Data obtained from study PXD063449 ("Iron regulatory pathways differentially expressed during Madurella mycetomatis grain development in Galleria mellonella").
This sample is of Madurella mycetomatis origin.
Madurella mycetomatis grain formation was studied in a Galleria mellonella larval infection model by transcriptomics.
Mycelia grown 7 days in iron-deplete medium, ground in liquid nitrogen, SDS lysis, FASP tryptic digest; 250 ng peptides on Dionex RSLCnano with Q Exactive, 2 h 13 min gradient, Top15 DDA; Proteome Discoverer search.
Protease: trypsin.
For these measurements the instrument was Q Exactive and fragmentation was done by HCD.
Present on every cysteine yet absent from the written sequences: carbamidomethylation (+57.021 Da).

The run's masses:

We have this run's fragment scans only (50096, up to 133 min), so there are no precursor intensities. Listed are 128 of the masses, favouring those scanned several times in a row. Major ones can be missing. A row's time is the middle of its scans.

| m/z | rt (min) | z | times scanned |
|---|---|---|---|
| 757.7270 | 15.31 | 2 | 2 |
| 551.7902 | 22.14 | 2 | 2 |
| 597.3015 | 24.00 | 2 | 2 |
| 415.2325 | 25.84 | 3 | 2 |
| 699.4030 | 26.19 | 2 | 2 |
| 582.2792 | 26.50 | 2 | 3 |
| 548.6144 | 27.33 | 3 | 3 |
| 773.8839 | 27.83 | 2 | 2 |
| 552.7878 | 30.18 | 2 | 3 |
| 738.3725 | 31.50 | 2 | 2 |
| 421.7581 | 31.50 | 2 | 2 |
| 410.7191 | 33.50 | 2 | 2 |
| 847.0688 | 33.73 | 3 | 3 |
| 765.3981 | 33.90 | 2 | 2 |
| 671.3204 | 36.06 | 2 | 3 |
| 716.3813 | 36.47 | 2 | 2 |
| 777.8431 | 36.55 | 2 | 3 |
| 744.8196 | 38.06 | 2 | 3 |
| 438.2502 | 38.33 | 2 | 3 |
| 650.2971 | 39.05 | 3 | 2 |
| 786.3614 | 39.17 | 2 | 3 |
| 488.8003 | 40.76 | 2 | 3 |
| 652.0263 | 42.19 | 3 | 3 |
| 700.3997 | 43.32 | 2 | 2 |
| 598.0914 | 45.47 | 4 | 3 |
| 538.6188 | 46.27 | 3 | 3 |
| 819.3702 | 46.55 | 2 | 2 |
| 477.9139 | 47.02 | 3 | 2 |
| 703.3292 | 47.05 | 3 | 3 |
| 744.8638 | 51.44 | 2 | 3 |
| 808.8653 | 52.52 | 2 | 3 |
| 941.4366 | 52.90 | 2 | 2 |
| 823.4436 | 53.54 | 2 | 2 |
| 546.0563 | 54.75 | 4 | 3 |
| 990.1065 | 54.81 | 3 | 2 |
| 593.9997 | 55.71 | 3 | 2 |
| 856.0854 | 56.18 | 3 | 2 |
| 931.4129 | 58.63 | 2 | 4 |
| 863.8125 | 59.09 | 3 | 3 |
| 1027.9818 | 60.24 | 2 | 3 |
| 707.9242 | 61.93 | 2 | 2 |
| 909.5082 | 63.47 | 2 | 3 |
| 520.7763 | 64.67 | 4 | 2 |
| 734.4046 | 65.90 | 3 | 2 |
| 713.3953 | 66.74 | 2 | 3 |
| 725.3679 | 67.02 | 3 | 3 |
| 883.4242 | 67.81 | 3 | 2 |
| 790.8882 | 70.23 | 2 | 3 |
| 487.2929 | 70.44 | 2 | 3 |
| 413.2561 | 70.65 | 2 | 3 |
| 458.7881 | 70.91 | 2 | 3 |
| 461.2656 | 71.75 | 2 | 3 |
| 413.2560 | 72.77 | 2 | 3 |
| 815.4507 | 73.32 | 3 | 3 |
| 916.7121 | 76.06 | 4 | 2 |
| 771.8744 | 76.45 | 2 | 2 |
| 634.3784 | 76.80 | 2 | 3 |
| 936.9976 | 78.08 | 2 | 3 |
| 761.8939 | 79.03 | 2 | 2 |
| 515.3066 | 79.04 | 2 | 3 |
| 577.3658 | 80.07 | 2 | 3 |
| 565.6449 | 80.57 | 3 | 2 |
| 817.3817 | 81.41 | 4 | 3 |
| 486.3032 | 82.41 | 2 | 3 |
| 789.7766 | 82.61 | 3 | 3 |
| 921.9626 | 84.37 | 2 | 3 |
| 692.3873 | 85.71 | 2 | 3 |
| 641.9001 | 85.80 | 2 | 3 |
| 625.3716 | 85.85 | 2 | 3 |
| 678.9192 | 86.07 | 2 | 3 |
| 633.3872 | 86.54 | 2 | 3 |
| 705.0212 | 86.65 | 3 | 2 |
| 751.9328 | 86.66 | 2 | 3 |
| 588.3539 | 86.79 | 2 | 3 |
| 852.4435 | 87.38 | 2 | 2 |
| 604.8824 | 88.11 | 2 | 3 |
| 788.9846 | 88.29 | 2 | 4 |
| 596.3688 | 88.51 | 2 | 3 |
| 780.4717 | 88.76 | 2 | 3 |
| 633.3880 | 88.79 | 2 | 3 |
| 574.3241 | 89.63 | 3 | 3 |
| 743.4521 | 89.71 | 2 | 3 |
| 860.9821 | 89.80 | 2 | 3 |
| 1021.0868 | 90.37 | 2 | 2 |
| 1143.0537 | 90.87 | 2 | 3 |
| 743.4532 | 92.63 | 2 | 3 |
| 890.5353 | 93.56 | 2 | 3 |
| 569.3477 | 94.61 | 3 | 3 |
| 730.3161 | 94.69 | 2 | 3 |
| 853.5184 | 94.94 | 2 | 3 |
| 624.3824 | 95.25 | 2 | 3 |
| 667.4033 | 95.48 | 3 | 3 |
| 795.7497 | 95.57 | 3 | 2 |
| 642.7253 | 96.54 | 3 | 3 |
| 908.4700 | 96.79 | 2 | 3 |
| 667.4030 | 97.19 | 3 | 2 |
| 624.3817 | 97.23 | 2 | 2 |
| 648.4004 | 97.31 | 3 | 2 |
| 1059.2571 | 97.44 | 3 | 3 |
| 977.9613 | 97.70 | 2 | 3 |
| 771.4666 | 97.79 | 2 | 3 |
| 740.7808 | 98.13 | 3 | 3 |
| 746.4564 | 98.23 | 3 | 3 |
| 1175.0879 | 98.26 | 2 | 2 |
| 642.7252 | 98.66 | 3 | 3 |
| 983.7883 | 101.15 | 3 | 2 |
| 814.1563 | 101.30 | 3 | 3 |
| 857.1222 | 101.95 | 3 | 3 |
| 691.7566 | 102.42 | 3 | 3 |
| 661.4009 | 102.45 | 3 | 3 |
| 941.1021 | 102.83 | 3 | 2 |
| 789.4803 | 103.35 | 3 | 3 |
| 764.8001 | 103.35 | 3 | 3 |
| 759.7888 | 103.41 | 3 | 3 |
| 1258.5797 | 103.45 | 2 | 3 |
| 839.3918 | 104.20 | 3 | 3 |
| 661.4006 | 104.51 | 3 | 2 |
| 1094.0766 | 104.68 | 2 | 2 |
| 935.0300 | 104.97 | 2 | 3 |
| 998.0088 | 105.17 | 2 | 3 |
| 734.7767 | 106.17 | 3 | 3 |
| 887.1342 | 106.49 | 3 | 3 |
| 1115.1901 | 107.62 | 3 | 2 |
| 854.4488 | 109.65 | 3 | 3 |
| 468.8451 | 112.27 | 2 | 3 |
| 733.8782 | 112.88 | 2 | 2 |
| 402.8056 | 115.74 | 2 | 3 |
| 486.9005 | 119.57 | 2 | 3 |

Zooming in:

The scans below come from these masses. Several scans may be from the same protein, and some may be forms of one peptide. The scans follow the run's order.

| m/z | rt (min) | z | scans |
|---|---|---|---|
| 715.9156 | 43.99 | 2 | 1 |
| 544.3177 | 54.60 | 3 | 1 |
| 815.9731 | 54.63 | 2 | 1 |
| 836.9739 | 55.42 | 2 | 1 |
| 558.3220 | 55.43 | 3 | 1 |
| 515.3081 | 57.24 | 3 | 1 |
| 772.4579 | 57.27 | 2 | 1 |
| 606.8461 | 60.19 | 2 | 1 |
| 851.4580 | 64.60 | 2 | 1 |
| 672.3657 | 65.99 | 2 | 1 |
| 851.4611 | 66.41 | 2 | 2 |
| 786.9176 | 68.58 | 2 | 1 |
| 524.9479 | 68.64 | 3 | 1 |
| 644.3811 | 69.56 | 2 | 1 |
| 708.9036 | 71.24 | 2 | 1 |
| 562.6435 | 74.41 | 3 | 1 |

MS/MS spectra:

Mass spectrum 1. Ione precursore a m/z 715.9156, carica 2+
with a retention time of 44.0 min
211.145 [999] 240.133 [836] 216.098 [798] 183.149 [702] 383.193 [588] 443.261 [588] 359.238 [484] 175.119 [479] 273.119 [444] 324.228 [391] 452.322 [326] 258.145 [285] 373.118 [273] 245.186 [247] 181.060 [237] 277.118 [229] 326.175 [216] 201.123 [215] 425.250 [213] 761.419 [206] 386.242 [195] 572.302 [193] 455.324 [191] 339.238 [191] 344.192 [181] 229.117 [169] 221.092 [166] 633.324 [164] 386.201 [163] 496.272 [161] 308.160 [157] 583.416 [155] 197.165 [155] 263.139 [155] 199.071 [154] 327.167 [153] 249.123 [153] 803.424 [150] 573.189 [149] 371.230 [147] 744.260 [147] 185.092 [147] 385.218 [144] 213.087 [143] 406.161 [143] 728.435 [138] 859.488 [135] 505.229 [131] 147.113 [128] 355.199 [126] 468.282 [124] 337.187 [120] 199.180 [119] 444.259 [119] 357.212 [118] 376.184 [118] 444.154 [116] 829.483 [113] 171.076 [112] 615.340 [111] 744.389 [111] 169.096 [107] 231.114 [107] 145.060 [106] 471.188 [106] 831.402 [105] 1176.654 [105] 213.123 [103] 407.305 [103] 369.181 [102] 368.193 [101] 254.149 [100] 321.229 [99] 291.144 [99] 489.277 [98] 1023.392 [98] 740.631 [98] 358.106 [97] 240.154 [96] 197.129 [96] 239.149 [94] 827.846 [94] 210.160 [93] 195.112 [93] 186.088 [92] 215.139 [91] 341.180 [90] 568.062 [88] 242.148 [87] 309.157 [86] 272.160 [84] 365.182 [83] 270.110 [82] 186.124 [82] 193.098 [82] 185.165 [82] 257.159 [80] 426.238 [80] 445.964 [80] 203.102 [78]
Top hit: SQKVEFEKPLIL, very strong
From: Heat shock protein 60 (MMYC01_201385, A0A175WCI9)
Matched peaks: b2 at 216.098, b4 at 443.261, y2 at 245.186, b4-H2O at 425.250, b5 at 572.302, y4 at 455.324, b3 at 344.192, y5 at 583.416, b2-NH3 at 199.071, b3-NH3 at 327.167, b4-NH3 at 426.238

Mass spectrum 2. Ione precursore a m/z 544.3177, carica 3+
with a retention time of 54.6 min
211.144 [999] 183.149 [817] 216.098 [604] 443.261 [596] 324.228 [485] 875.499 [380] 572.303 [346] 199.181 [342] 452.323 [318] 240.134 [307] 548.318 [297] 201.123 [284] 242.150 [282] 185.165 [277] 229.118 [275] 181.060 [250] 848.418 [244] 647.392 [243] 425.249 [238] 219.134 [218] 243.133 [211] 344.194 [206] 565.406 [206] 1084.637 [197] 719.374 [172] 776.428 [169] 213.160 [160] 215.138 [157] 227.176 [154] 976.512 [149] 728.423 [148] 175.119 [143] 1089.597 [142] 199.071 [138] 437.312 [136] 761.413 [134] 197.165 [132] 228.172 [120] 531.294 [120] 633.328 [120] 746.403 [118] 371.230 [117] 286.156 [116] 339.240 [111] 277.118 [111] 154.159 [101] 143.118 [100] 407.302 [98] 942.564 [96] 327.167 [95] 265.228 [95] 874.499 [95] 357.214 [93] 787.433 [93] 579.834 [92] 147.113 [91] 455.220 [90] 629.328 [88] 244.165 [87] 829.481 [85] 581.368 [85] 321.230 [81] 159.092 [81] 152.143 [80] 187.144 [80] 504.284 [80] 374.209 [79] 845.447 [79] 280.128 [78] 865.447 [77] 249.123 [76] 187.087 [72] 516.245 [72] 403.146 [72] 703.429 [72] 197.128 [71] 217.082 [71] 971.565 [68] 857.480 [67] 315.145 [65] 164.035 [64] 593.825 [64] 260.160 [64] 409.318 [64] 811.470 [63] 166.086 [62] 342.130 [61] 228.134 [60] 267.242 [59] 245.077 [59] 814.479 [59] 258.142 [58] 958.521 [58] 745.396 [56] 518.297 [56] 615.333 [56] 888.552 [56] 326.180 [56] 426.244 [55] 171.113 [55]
Against scan 1, this peptide measures about 200.11 Da heavier. The peaks in common include that scan's b2, b3, b4 and b5.
Top hit: SQKVEFEKPLILLS, very strong
From: Heat shock protein 60 (MMYC01_201385, A0A175WCI9)
Matched peaks: b2 at 216.098, b4 at 443.261, int PLI at 324.228, b5 at 572.303, int KPLI at 452.323, y2-H2O at 201.123, b7 at 848.418, b4-H2O at 425.249, y2 at 219.134, b3 at 344.194, b6 at 719.374, b8 at 976.512, b2-NH3 at 199.071, int PLIL at 437.312, int KPL at 339.240, b3-NH3 at 327.167, int KVE at 357.214, int KVEF at 504.284, b10 2+ at 593.825, b3-H2O at 326.180

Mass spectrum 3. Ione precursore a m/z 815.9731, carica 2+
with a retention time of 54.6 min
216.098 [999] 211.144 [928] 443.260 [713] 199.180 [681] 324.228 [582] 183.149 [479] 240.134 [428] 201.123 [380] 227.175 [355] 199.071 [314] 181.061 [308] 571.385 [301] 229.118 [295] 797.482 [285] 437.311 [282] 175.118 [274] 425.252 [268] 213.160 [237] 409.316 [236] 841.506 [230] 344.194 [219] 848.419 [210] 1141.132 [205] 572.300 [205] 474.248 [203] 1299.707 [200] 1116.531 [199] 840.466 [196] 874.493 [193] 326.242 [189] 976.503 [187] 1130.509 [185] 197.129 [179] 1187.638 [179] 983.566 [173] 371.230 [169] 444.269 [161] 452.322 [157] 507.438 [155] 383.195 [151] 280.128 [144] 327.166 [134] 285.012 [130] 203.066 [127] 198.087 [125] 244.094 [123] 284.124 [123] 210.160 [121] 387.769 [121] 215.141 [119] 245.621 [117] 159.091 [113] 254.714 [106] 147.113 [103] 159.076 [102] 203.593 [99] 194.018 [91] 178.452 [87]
Same neutral mass as scan 2, in a different charge state and at about the same time. Shared peaks include that scan's b2, b3, b4, b5, b7 and b8.
Top hit: SQKVEFEKPLILLS, very strong
From: Heat shock protein 60 (MMYC01_201385, A0A175WCI9)
Matched peaks: b2 at 216.098, b4 at 443.260, int PLI at 324.228, y2-H2O at 201.123, b2-NH3 at 199.071, int PLIL at 437.311, b4-H2O at 425.252, b3 at 344.194, b7 at 848.419, b5 at 572.300, b11 at 1299.707, b8 at 976.503, int KPLI at 452.322, b3-NH3 at 327.166, b2-H2O at 198.087

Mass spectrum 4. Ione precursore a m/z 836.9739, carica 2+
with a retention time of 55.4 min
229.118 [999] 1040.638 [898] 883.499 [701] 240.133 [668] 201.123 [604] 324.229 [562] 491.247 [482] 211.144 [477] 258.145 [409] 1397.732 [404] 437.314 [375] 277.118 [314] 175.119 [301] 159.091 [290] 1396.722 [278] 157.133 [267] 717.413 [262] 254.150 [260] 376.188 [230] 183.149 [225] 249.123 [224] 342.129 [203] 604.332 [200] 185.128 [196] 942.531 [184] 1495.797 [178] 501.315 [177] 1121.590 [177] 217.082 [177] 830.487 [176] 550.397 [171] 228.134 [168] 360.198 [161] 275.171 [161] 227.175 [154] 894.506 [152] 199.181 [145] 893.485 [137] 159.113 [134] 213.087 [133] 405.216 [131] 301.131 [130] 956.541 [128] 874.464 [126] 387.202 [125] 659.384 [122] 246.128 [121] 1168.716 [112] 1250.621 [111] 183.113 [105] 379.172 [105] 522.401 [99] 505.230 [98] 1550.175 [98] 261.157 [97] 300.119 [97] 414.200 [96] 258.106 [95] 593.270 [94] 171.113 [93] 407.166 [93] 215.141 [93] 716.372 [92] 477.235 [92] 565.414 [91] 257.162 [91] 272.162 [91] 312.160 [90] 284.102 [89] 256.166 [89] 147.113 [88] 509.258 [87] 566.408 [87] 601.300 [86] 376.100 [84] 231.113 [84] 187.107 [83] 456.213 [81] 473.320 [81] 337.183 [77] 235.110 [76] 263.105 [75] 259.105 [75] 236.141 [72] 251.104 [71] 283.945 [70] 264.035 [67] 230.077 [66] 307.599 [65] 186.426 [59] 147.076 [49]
Top hit: VEFEKPLILLSEQK, strong
From: Heat shock protein 60 (MMYC01_201385, A0A175WCI9)
Matched peaks: b2 at 229.118, y9 at 1040.638, a2 at 201.123, int PLI at 324.229, y4 at 491.247, y2-NH3 at 258.145, int PLIL at 437.314, y6 at 717.413, b3 at 376.188, y5 at 604.332, y7 at 830.487, int PLILL at 550.397, y2 at 275.171, int FEK at 405.216, b8 at 956.541, int FEK-H2O at 387.202, y10 at 1168.716, b4 at 505.230, a4 at 477.235, y2-H2O at 257.162, y1 at 147.113

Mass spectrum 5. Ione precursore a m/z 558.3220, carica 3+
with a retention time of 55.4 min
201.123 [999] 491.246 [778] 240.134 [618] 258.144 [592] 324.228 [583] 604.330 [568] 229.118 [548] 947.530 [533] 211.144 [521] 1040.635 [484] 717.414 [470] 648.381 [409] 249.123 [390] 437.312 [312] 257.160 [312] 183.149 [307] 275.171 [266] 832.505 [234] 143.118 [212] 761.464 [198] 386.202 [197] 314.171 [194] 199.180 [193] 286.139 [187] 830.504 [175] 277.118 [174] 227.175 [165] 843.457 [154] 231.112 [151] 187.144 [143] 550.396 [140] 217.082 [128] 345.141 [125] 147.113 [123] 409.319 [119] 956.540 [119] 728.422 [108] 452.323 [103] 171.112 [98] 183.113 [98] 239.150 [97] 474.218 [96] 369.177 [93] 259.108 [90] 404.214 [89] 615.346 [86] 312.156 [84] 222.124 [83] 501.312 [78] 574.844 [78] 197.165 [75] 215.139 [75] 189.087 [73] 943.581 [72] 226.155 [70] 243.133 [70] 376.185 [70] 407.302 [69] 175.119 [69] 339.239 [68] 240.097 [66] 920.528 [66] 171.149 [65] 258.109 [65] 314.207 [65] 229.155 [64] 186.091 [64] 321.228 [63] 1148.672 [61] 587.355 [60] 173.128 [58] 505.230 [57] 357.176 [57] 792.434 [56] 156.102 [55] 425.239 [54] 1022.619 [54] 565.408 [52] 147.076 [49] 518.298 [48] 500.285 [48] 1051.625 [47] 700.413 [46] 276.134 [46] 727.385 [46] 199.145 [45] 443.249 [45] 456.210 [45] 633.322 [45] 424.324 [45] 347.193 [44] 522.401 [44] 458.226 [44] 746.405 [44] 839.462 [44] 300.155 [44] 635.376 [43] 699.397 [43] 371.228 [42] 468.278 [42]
The same neutral mass as scan 4, at another charge and at about the same time. The peaks in common include that scan's b8, y1, y2, y4, y5, y6, y7 and y9.
Top hit: VEFEKPLILLSEQK, very strong
From: Heat shock protein 60 (MMYC01_201385, A0A175WCI9)
Matched peaks: a2 at 201.123, y4 at 491.246, y2-NH3 at 258.144, int PLI at 324.228, y5 at 604.330, b2 at 229.118, y9 at 1040.635, y6 at 717.414, int PLIL at 437.312, y2-H2O at 257.160, y2 at 275.171, y3-H2O at 386.202, y7 at 830.504, b7 at 843.457, int PLILL at 550.396, int SEQ at 345.141, y1 at 147.113, b8 at 956.540, int KPLI at 452.323, y4-NH3 at 474.218, y3 at 404.214, y8 at 943.581, b3 at 376.185, int KPL at 339.239, int LLS at 314.207, b4 at 505.230, b6-NH3 2+ at 357.176, y9-H2O at 1022.619, b9-H2O at 1051.625, int LLSE at 443.249, b5 at 633.322, int LSEQ at 458.226, b11 2+ at 635.376, y6-H2O at 699.397, int EKPL at 468.278

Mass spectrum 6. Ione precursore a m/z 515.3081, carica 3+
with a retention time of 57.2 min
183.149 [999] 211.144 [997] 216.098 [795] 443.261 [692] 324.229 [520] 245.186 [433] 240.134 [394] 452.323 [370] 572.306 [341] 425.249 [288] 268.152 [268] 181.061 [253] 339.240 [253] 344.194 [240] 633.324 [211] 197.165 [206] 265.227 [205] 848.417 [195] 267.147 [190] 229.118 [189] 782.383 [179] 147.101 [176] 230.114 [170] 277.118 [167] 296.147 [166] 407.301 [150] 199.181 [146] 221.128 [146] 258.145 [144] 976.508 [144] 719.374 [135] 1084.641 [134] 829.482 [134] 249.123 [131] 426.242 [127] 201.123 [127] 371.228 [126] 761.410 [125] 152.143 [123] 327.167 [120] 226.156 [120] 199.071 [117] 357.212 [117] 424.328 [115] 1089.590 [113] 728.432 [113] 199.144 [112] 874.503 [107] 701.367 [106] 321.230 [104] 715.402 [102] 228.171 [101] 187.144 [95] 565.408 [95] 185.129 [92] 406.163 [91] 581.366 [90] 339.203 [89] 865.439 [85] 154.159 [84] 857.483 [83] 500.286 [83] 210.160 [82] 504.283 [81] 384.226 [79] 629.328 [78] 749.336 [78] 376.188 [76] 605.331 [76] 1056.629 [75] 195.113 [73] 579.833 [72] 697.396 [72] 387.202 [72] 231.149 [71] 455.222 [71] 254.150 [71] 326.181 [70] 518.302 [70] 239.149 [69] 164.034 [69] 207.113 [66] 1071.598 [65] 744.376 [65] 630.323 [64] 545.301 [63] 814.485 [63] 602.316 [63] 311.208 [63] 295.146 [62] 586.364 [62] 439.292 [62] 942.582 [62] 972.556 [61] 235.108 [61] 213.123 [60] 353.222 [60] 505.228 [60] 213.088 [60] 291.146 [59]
Relative to scan 2, the neutral mass is about 87.03 Da lighter. Shared peaks include that scan's b2, b3, b4, b5, b6, b7 and b8.
Top hit: SQKVEFEKPLILL, very strong
From: Heat shock protein 60 (MMYC01_201385, A0A175WCI9)
Matched peaks: b2 at 216.098, b4 at 443.261, int PLI at 324.229, y2 at 245.186, int KPLI at 452.323, b5 at 572.306, b4-H2O at 425.249, int KPL at 339.240, b3 at 344.194, b7 at 848.417, b8 at 976.508, b6 at 719.374, y9-NH3 at 1084.641, b3-NH3 at 327.167, b2-NH3 at 199.071, int KVE at 357.212, b6-H2O at 701.367, int EFE at 406.163, int KVE-H2O at 339.203, int KVEF at 504.283, int VEF at 376.188, b3-H2O at 326.181, int VEFE at 505.228

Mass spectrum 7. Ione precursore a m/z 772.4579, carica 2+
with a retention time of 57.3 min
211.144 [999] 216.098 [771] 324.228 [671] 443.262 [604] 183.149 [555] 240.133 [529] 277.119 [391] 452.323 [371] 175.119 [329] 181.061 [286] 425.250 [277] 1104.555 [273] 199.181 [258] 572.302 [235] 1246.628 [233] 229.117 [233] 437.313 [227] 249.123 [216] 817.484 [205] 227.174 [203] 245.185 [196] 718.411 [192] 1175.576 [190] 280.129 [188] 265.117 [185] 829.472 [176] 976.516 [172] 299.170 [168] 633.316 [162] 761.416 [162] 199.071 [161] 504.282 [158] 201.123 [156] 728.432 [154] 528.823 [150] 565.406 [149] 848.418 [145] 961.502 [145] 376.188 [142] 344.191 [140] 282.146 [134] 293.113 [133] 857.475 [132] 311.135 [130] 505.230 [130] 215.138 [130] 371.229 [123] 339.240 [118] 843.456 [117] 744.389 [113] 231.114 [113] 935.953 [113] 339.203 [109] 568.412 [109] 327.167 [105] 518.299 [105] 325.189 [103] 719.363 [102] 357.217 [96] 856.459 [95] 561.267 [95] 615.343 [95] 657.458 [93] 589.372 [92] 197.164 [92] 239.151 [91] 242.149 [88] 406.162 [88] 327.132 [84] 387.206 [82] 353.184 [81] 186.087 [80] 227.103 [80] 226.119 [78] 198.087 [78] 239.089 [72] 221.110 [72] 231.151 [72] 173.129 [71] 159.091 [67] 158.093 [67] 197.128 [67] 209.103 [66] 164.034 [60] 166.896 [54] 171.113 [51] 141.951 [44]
Same neutral mass as scan 6, in a different charge state and at about the same time. Recurring here: scan 6's b2, b3, b4, b5, b6, b7, b8 and y2.
Top hit: SQKVEFEKPLILL, very strong
From: Heat shock protein 60 (MMYC01_201385, A0A175WCI9)
Matched peaks: b2 at 216.098, b4 at 443.262, b4-H2O at 425.250, b5 at 572.302, y2-H2O at 227.174, y2 at 245.185, b8 at 976.516, b2-NH3 at 199.071, b7 at 848.418, b3 at 344.191, y5 at 568.412, b3-NH3 at 327.167, b6 at 719.363, b2-H2O at 198.087

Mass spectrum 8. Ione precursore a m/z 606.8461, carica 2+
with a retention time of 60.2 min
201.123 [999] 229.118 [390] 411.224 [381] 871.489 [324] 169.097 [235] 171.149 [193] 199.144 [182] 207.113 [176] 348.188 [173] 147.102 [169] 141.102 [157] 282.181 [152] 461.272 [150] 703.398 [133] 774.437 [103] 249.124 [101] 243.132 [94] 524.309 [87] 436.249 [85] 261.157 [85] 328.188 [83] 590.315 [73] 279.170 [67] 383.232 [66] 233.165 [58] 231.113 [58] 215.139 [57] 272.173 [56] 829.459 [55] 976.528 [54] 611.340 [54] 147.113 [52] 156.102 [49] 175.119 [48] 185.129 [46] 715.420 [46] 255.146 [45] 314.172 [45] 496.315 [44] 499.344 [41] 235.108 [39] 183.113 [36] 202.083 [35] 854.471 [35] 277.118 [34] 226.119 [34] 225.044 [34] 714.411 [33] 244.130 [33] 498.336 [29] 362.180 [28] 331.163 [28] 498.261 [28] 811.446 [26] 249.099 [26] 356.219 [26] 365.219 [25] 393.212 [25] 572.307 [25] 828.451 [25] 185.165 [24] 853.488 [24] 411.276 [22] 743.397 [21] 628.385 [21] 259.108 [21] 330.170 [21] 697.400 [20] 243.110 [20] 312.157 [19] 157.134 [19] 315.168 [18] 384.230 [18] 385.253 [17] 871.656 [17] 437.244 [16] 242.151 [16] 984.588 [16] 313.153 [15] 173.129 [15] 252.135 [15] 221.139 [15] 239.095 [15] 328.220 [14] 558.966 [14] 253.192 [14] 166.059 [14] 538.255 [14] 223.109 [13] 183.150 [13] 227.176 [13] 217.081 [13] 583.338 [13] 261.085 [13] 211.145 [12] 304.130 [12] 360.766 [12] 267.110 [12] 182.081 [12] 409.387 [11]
Top hit: DIIPALEISNK, very strong
From: Heat shock protein 60 (MMYC01_201385, A0A175WCI9)
Matched peaks: a2 at 201.123, b2 at 229.118, int PALE at 411.224, y8 at 871.489, int PA at 169.097, y3 at 348.188, int PA-CO at 141.102, int IPA at 282.181, y4 at 461.272, y6 at 703.398, y7 at 774.437, int LE at 243.132, int PALEI at 524.309, y8 2+ at 436.249, y2 at 261.157, y5 at 590.315, int LE-CO at 215.139, int PALEIS at 611.340, y1 at 147.113, int AL at 185.129, int ALE at 314.172, int SN at 202.083, y8-NH3 at 854.471, y2-NH3 at 244.130, y3-NH3 at 331.163, int LEI at 356.219, y5-H2O at 572.307, int AL-CO at 157.134, int ISN at 315.168, int IP-CO at 183.150, int II at 227.176, int IP at 211.145

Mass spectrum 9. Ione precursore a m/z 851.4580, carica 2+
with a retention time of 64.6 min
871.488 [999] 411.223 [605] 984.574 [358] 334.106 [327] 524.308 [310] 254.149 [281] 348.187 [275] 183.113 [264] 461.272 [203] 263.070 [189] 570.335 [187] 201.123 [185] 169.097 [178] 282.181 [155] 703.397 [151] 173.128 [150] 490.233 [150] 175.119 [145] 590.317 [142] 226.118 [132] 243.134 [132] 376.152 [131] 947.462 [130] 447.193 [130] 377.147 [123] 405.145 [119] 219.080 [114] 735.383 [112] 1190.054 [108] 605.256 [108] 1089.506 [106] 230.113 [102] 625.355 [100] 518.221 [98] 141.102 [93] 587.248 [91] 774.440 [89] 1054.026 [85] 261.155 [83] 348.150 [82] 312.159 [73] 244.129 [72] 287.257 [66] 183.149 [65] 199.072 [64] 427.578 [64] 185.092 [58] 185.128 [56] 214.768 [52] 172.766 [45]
Compared with scan 8, this peptide measures about 489.22 Da heavier. Shared peaks include that scan's y2, y3, y4, y5, y6, y7 and y8.
Top hit: ISAAM[+15.9949]DIIPALEISNK, very strong
From: Heat shock protein 60 (MMYC01_201385, A0A175WCI9)
Matched peaks: y8 at 871.488, int PALE at 411.223, y9 at 984.574, int AM[+15.9949]D at 334.106, int PALEI at 524.308, b3-H2O at 254.149, y3 at 348.187, b2-H2O at 183.113, y4 at 461.272, int M[+15.9949]D at 263.070, b2 at 201.123, int PA at 169.097, int IPA at 282.181, y6 at 703.397, a2 at 173.128, b5 at 490.233, y5 at 590.317, int LE at 243.134, int M[+15.9949]DI at 376.152, int AM[+15.9949]DI at 447.193, int SAAM[+15.9949] at 377.147, int AAM[+15.9949]D at 405.145, int AM[+15.9949] at 219.080, b6 at 605.256, int SAA at 230.113, int PA-CO at 141.102, b6-H2O at 587.248, y7 at 774.440, y2 at 261.155, y2-NH3 at 244.129, int AL at 185.128

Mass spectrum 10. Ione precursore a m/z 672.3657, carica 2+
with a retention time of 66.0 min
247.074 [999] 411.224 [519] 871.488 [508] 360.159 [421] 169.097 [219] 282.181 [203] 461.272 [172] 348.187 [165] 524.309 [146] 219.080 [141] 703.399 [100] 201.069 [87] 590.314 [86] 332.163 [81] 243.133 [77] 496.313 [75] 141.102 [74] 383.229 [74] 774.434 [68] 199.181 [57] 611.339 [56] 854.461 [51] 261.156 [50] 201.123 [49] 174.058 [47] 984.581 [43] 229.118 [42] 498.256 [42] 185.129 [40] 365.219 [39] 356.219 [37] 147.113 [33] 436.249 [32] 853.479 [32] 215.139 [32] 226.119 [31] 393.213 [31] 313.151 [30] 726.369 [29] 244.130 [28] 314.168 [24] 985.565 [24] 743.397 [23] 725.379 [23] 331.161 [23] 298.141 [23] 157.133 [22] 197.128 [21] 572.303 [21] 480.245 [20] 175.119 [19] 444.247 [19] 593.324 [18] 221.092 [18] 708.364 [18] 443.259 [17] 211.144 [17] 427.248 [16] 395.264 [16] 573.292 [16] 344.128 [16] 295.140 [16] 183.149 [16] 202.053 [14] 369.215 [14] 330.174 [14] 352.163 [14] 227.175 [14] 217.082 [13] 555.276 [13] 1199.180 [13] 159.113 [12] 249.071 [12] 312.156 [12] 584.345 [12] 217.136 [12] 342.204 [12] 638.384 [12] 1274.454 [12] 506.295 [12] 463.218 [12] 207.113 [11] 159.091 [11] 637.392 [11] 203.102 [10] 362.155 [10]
Compared with scan 8, this peptide measures about 131.04 Da heavier. Shared peaks include that scan's y2, y3, y4, y5, y6, y7, y8 and y8 2+. Moved by the same mass: that scan's b2 to 360.159 (b3 here).
Top hit: MDIIPALEISNK, very strong
From: Heat shock protein 60 (MMYC01_201385, A0A175WCI9)
Matched peaks: b2 at 247.074, int PALE at 411.224, y8 at 871.488, b3 at 360.159, int PA at 169.097, int IPA at 282.181, y4 at 461.272, y3 at 348.187, int PALEI at 524.309, a2 at 219.080, y6 at 703.399, y5 at 590.314, a3 at 332.163, int LE at 243.133, int PA-CO at 141.102, y7 at 774.434, int II-CO at 199.181, int PALEIS at 611.339, y8-NH3 at 854.461, y2 at 261.156, int IS at 201.123, y9 at 984.581, int DI at 229.118, int AL at 185.129, int LEI at 356.219, y1 at 147.113, y8 2+ at 436.249, y8-H2O at 853.479, int LE-CO at 215.139, y2-NH3 at 244.130, int ALE at 314.168, y3-NH3 at 331.161, int AL-CO at 157.133, y5-H2O at 572.303, y4-NH3 at 444.247, y4-H2O at 443.259, int IP at 211.144, int IIPA at 395.264, y5-NH3 at 573.292, int IP-CO at 183.149, y3-H2O at 330.174, int II at 227.175, int DII at 342.204

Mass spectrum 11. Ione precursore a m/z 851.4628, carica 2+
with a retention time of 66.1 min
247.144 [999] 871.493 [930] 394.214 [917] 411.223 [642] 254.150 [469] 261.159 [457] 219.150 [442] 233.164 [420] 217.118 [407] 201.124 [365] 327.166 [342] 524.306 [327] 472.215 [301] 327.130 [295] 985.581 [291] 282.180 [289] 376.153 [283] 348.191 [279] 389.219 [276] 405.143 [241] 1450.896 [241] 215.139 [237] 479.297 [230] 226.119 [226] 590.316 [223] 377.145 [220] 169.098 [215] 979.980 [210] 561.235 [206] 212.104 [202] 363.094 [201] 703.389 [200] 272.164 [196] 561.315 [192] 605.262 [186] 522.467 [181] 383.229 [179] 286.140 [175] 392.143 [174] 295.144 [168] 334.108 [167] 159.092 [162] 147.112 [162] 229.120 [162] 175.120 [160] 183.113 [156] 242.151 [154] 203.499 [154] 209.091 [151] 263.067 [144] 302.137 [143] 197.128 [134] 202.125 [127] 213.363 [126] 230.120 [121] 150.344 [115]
Same precursor as scan 9. Shared peaks include scan 9's b2, b6, y2, y3, y5, y6 and y8.
Top hit: ISAAM[+15.9949]DIIPALEISNK, strong
From: Heat shock protein 60 (MMYC01_201385, A0A175WCI9)
Matched peaks: y8 at 871.493, int PALE at 411.223, b3-H2O at 254.150, y2 at 261.159, b2 at 201.124, b5-H2O at 472.215, int IPA at 282.180, int M[+15.9949]DI at 376.153, y3 at 348.191, int AAM[+15.9949]D at 405.143, y5 at 590.316, y6 at 703.389, b3 at 272.164, b6 at 605.262, int AM[+15.9949]D at 334.108, y1 at 147.112, b2-H2O at 183.113, b2 iso1 at 202.125

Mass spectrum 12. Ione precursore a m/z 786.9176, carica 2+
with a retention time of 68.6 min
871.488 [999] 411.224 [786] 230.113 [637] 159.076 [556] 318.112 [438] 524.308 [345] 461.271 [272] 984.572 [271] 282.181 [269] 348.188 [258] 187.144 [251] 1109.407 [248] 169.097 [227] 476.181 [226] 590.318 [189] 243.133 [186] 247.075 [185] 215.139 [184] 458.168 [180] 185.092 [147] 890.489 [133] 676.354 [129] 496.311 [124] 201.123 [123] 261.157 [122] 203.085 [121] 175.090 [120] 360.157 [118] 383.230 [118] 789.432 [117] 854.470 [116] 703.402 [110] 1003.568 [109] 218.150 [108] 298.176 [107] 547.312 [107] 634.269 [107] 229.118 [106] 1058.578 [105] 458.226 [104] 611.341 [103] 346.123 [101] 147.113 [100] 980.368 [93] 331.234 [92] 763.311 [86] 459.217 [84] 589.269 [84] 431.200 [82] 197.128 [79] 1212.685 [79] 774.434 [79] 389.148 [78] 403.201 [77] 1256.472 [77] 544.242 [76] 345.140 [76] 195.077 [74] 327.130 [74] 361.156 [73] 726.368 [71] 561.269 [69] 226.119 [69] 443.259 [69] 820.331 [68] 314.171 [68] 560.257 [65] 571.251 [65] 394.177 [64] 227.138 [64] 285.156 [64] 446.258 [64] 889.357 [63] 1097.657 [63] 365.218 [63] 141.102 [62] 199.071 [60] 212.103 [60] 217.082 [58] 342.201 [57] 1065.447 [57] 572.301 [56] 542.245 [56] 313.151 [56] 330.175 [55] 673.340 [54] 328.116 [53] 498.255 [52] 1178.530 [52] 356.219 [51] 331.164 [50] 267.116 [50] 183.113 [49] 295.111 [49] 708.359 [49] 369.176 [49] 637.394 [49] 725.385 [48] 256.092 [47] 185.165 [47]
Relative to scan 10, this peptide measures about 229.10 Da heavier. The peaks in common include that scan's y2, y3, y4, y5, y6, y7, y8 and y9. Moved by the same mass: that scan's b2 to 476.181 (b5 here), b3 to 589.269 (b6 here).
Top hit: SAAMDIIPALEISNK, very strong
From: Heat shock protein 60 (MMYC01_201385, A0A175WCI9)
Matched peaks: y8 at 871.488, int PALE at 411.224, b3 at 230.113, b2 at 159.076, int AMD at 318.112, int PALEI at 524.308, y4 at 461.271, y9 at 984.572, int IPA at 282.181, y3 at 348.188, b5 at 476.181, y5 at 590.318, b5-H2O at 458.168, y2 at 261.157, int MDI at 360.157, y8-NH3 at 854.470, y6 at 703.402, int PALEIS at 611.341, y1 at 147.113, b6 at 589.269, y11 at 1212.685, y7 at 774.434, int AAMD at 389.148, b4 at 361.156, a6 at 561.269, y4-H2O at 443.259, int ALE at 314.171, b6-H2O at 571.251, y10 at 1097.657, b3-H2O at 212.103, int DII at 342.201, y5-H2O at 572.301, y3-H2O at 330.175, int LEI at 356.219, y3-NH3 at 331.164

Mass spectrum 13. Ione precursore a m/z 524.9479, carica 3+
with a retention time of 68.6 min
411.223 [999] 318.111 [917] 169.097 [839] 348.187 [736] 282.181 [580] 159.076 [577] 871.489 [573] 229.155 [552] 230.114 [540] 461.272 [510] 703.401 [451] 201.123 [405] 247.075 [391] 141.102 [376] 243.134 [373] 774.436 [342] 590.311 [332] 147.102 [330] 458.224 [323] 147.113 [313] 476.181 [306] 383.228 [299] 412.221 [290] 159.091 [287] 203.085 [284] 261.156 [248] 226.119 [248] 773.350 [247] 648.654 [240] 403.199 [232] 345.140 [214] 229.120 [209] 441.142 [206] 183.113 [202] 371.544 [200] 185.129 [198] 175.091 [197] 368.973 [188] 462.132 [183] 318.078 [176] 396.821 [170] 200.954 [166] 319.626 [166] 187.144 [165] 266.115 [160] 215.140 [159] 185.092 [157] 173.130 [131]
Same neutral mass as scan 12, in a different charge state and at about the same time. The peaks in common include that scan's y1, y2, y3, y4, y5, y6, y7 and y8.
Top hit: SAAMDIIPALEISNK, very strong
From: Heat shock protein 60 (MMYC01_201385, A0A175WCI9)
Matched peaks: int PALE at 411.223, int AMD at 318.111, y3 at 348.187, int IPA at 282.181, b2 at 159.076, y8 at 871.489, b3 at 230.114, y4 at 461.272, y6 at 703.401, y7 at 774.436, y5 at 590.311, y1 at 147.113, b5 at 476.181, y2 at 261.156

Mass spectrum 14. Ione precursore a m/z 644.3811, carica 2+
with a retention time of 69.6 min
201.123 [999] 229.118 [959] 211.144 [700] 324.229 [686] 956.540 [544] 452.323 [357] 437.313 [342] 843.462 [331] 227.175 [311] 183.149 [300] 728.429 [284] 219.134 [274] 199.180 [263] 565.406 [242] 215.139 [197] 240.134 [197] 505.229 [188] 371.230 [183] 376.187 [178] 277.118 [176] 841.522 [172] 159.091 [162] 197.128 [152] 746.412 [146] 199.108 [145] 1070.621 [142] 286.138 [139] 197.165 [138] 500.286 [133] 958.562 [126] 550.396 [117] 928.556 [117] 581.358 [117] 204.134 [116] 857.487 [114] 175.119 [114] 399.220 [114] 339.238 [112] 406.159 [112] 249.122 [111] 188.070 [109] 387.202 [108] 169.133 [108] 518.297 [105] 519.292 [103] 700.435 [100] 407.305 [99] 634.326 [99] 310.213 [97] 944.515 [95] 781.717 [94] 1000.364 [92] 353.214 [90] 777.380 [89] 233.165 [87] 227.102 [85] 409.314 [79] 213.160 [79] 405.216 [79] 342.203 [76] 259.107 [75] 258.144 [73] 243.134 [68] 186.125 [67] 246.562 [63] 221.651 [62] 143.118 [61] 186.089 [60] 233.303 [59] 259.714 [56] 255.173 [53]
Against scan 2, this peptide measures about 343.18 Da lighter. Recurring here: that scan's y2. Shifted by that mass: scan 2's b5 to 229.118 (b2 here), b6 to 376.187 (b3 here), b7 to 505.229 (b4 here).
Top hit: VEFEKPLILLS, very strong
From: Heat shock protein 60 (MMYC01_201385, A0A175WCI9)
Matched peaks: a2 at 201.123, b2 at 229.118, int PLI at 324.229, b8 at 956.540, int KPLI at 452.323, int PLIL at 437.313, b7 at 843.462, y2 at 219.134, b4 at 505.229, b3 at 376.187, int PLILL at 550.396, a8 at 928.556, int KPL at 339.238, int EFE at 406.159, int FEK-H2O at 387.202, int FEK at 405.216

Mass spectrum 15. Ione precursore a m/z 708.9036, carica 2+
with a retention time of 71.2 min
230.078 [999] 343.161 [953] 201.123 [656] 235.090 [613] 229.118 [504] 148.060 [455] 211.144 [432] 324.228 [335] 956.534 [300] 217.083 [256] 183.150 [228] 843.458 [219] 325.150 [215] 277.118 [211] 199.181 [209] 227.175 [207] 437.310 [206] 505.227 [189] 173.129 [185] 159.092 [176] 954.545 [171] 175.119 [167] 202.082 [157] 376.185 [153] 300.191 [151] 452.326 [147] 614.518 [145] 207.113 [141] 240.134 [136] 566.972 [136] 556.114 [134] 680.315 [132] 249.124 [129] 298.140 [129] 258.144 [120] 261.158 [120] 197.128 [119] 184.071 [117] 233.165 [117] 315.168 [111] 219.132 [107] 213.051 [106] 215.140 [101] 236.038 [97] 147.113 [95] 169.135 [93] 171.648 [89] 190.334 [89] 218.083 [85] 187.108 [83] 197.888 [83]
Relative to scan 14, the neutral mass is about 129.05 Da heavier. The peaks in common include scan 14's b2, b3, b4, b7 and b8.
Top hit: VEFEKPLILLSE, very strong
From: Heat shock protein 60 (MMYC01_201385, A0A175WCI9)
Matched peaks: a2 at 201.123, y2 at 235.090, b2 at 229.118, y1 at 148.060, int PLI at 324.228, b8 at 956.534, y2-H2O at 217.083, b7 at 843.458, int PLIL at 437.310, b4 at 505.227, b3 at 376.185

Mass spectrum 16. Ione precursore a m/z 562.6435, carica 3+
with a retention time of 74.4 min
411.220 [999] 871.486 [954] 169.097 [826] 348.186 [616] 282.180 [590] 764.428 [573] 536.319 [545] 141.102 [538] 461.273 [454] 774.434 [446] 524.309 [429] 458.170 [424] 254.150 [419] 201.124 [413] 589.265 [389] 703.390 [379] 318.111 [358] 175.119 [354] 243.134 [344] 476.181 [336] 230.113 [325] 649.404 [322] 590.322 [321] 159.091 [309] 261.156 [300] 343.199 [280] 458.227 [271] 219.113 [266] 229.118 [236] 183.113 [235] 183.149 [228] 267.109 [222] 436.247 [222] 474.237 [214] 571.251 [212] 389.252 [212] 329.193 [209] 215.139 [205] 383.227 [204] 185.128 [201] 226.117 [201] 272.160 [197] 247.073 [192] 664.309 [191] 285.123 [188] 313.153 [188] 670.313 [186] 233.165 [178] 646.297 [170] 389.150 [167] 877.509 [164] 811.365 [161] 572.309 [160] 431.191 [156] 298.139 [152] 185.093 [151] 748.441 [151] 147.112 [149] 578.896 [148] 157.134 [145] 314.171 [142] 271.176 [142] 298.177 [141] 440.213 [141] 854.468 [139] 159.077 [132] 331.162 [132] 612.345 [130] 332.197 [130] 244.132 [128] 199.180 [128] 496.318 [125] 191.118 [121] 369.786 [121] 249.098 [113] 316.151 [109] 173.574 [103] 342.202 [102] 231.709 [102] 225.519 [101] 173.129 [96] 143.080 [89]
Against scan 9, the neutral mass is about 15.99 Da lighter. Shared peaks include scan 9's b2, y2, y3, y4, y6, y7 and y8. Shifted by that mass: scan 9's b5 to 474.237, b6 to 589.265.
Top hit: ISAAMDIIPALEISNK, very strong
From: Heat shock protein 60 (MMYC01_201385, A0A175WCI9)
Matched peaks: int PALE at 411.220, y8 at 871.486, y3 at 348.186, int IPA at 282.180, y4 at 461.273, y7 at 774.434, int PALEI at 524.309, b3-H2O at 254.150, b2 at 201.124, b6 at 589.265, y6 at 703.390, int AMD at 318.111, int SAA at 230.113, y2 at 261.156, b4 at 343.199, b2-H2O at 183.113, y8 2+ at 436.247, b5 at 474.237, b6-H2O at 571.251, b3 at 272.160, int AAMD at 389.150, y5-H2O at 572.309, y1 at 147.112, int ALE at 314.171, y8-NH3 at 854.468, y3-NH3 at 331.162, y2-NH3 at 244.132, int DII at 342.202, a2 at 173.129

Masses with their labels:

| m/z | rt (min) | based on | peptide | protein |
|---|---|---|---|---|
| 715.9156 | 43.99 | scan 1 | SQKVEFEKPLIL | Heat shock protein 60 (A0A175WCI9) |
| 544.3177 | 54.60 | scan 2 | SQKVEFEKPLILLS | Heat shock protein 60 (A0A175WCI9) |
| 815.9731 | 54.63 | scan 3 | SQKVEFEKPLILLS | Heat shock protein 60 (A0A175WCI9) |
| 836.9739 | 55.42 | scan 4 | VEFEKPLILLSEQK | Heat shock protein 60 (A0A175WCI9) |
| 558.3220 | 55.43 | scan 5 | VEFEKPLILLSEQK | Heat shock protein 60 (A0A175WCI9) |
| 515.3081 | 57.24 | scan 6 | SQKVEFEKPLILL | Heat shock protein 60 (A0A175WCI9) |
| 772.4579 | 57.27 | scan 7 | SQKVEFEKPLILL | Heat shock protein 60 (A0A175WCI9) |
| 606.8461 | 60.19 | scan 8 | DIIPALEISNK | Heat shock protein 60 (A0A175WCI9) |
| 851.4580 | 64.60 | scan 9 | ISAAM[+15.9949]DIIPALEISNK | Heat shock protein 60 (A0A175WCI9) |
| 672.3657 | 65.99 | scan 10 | MDIIPALEISNK | Heat shock protein 60 (A0A175WCI9) |
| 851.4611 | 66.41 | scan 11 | ISAAM[+15.9949]DIIPALEISNK | Heat shock protein 60 (A0A175WCI9) |
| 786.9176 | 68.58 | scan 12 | SAAMDIIPALEISNK | Heat shock protein 60 (A0A175WCI9) |
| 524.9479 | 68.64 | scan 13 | SAAMDIIPALEISNK | Heat shock protein 60 (A0A175WCI9) |
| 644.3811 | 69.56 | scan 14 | VEFEKPLILLS | Heat shock protein 60 (A0A175WCI9) |
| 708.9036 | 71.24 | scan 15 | VEFEKPLILLSE | Heat shock protein 60 (A0A175WCI9) |
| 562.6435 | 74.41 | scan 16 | ISAAMDIIPALEISNK | Heat shock protein 60 (A0A175WCI9) |

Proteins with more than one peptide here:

- Scans 1, 2, 3, 4, 5, 6, 7, 8, 9, 10, 11, 12, 13, 14, 15 and 16: 10 peptides of Heat shock protein 60 (MMYC01_201385, A0A175WCI9). These scans cover residues 236-268 of its 581 residues.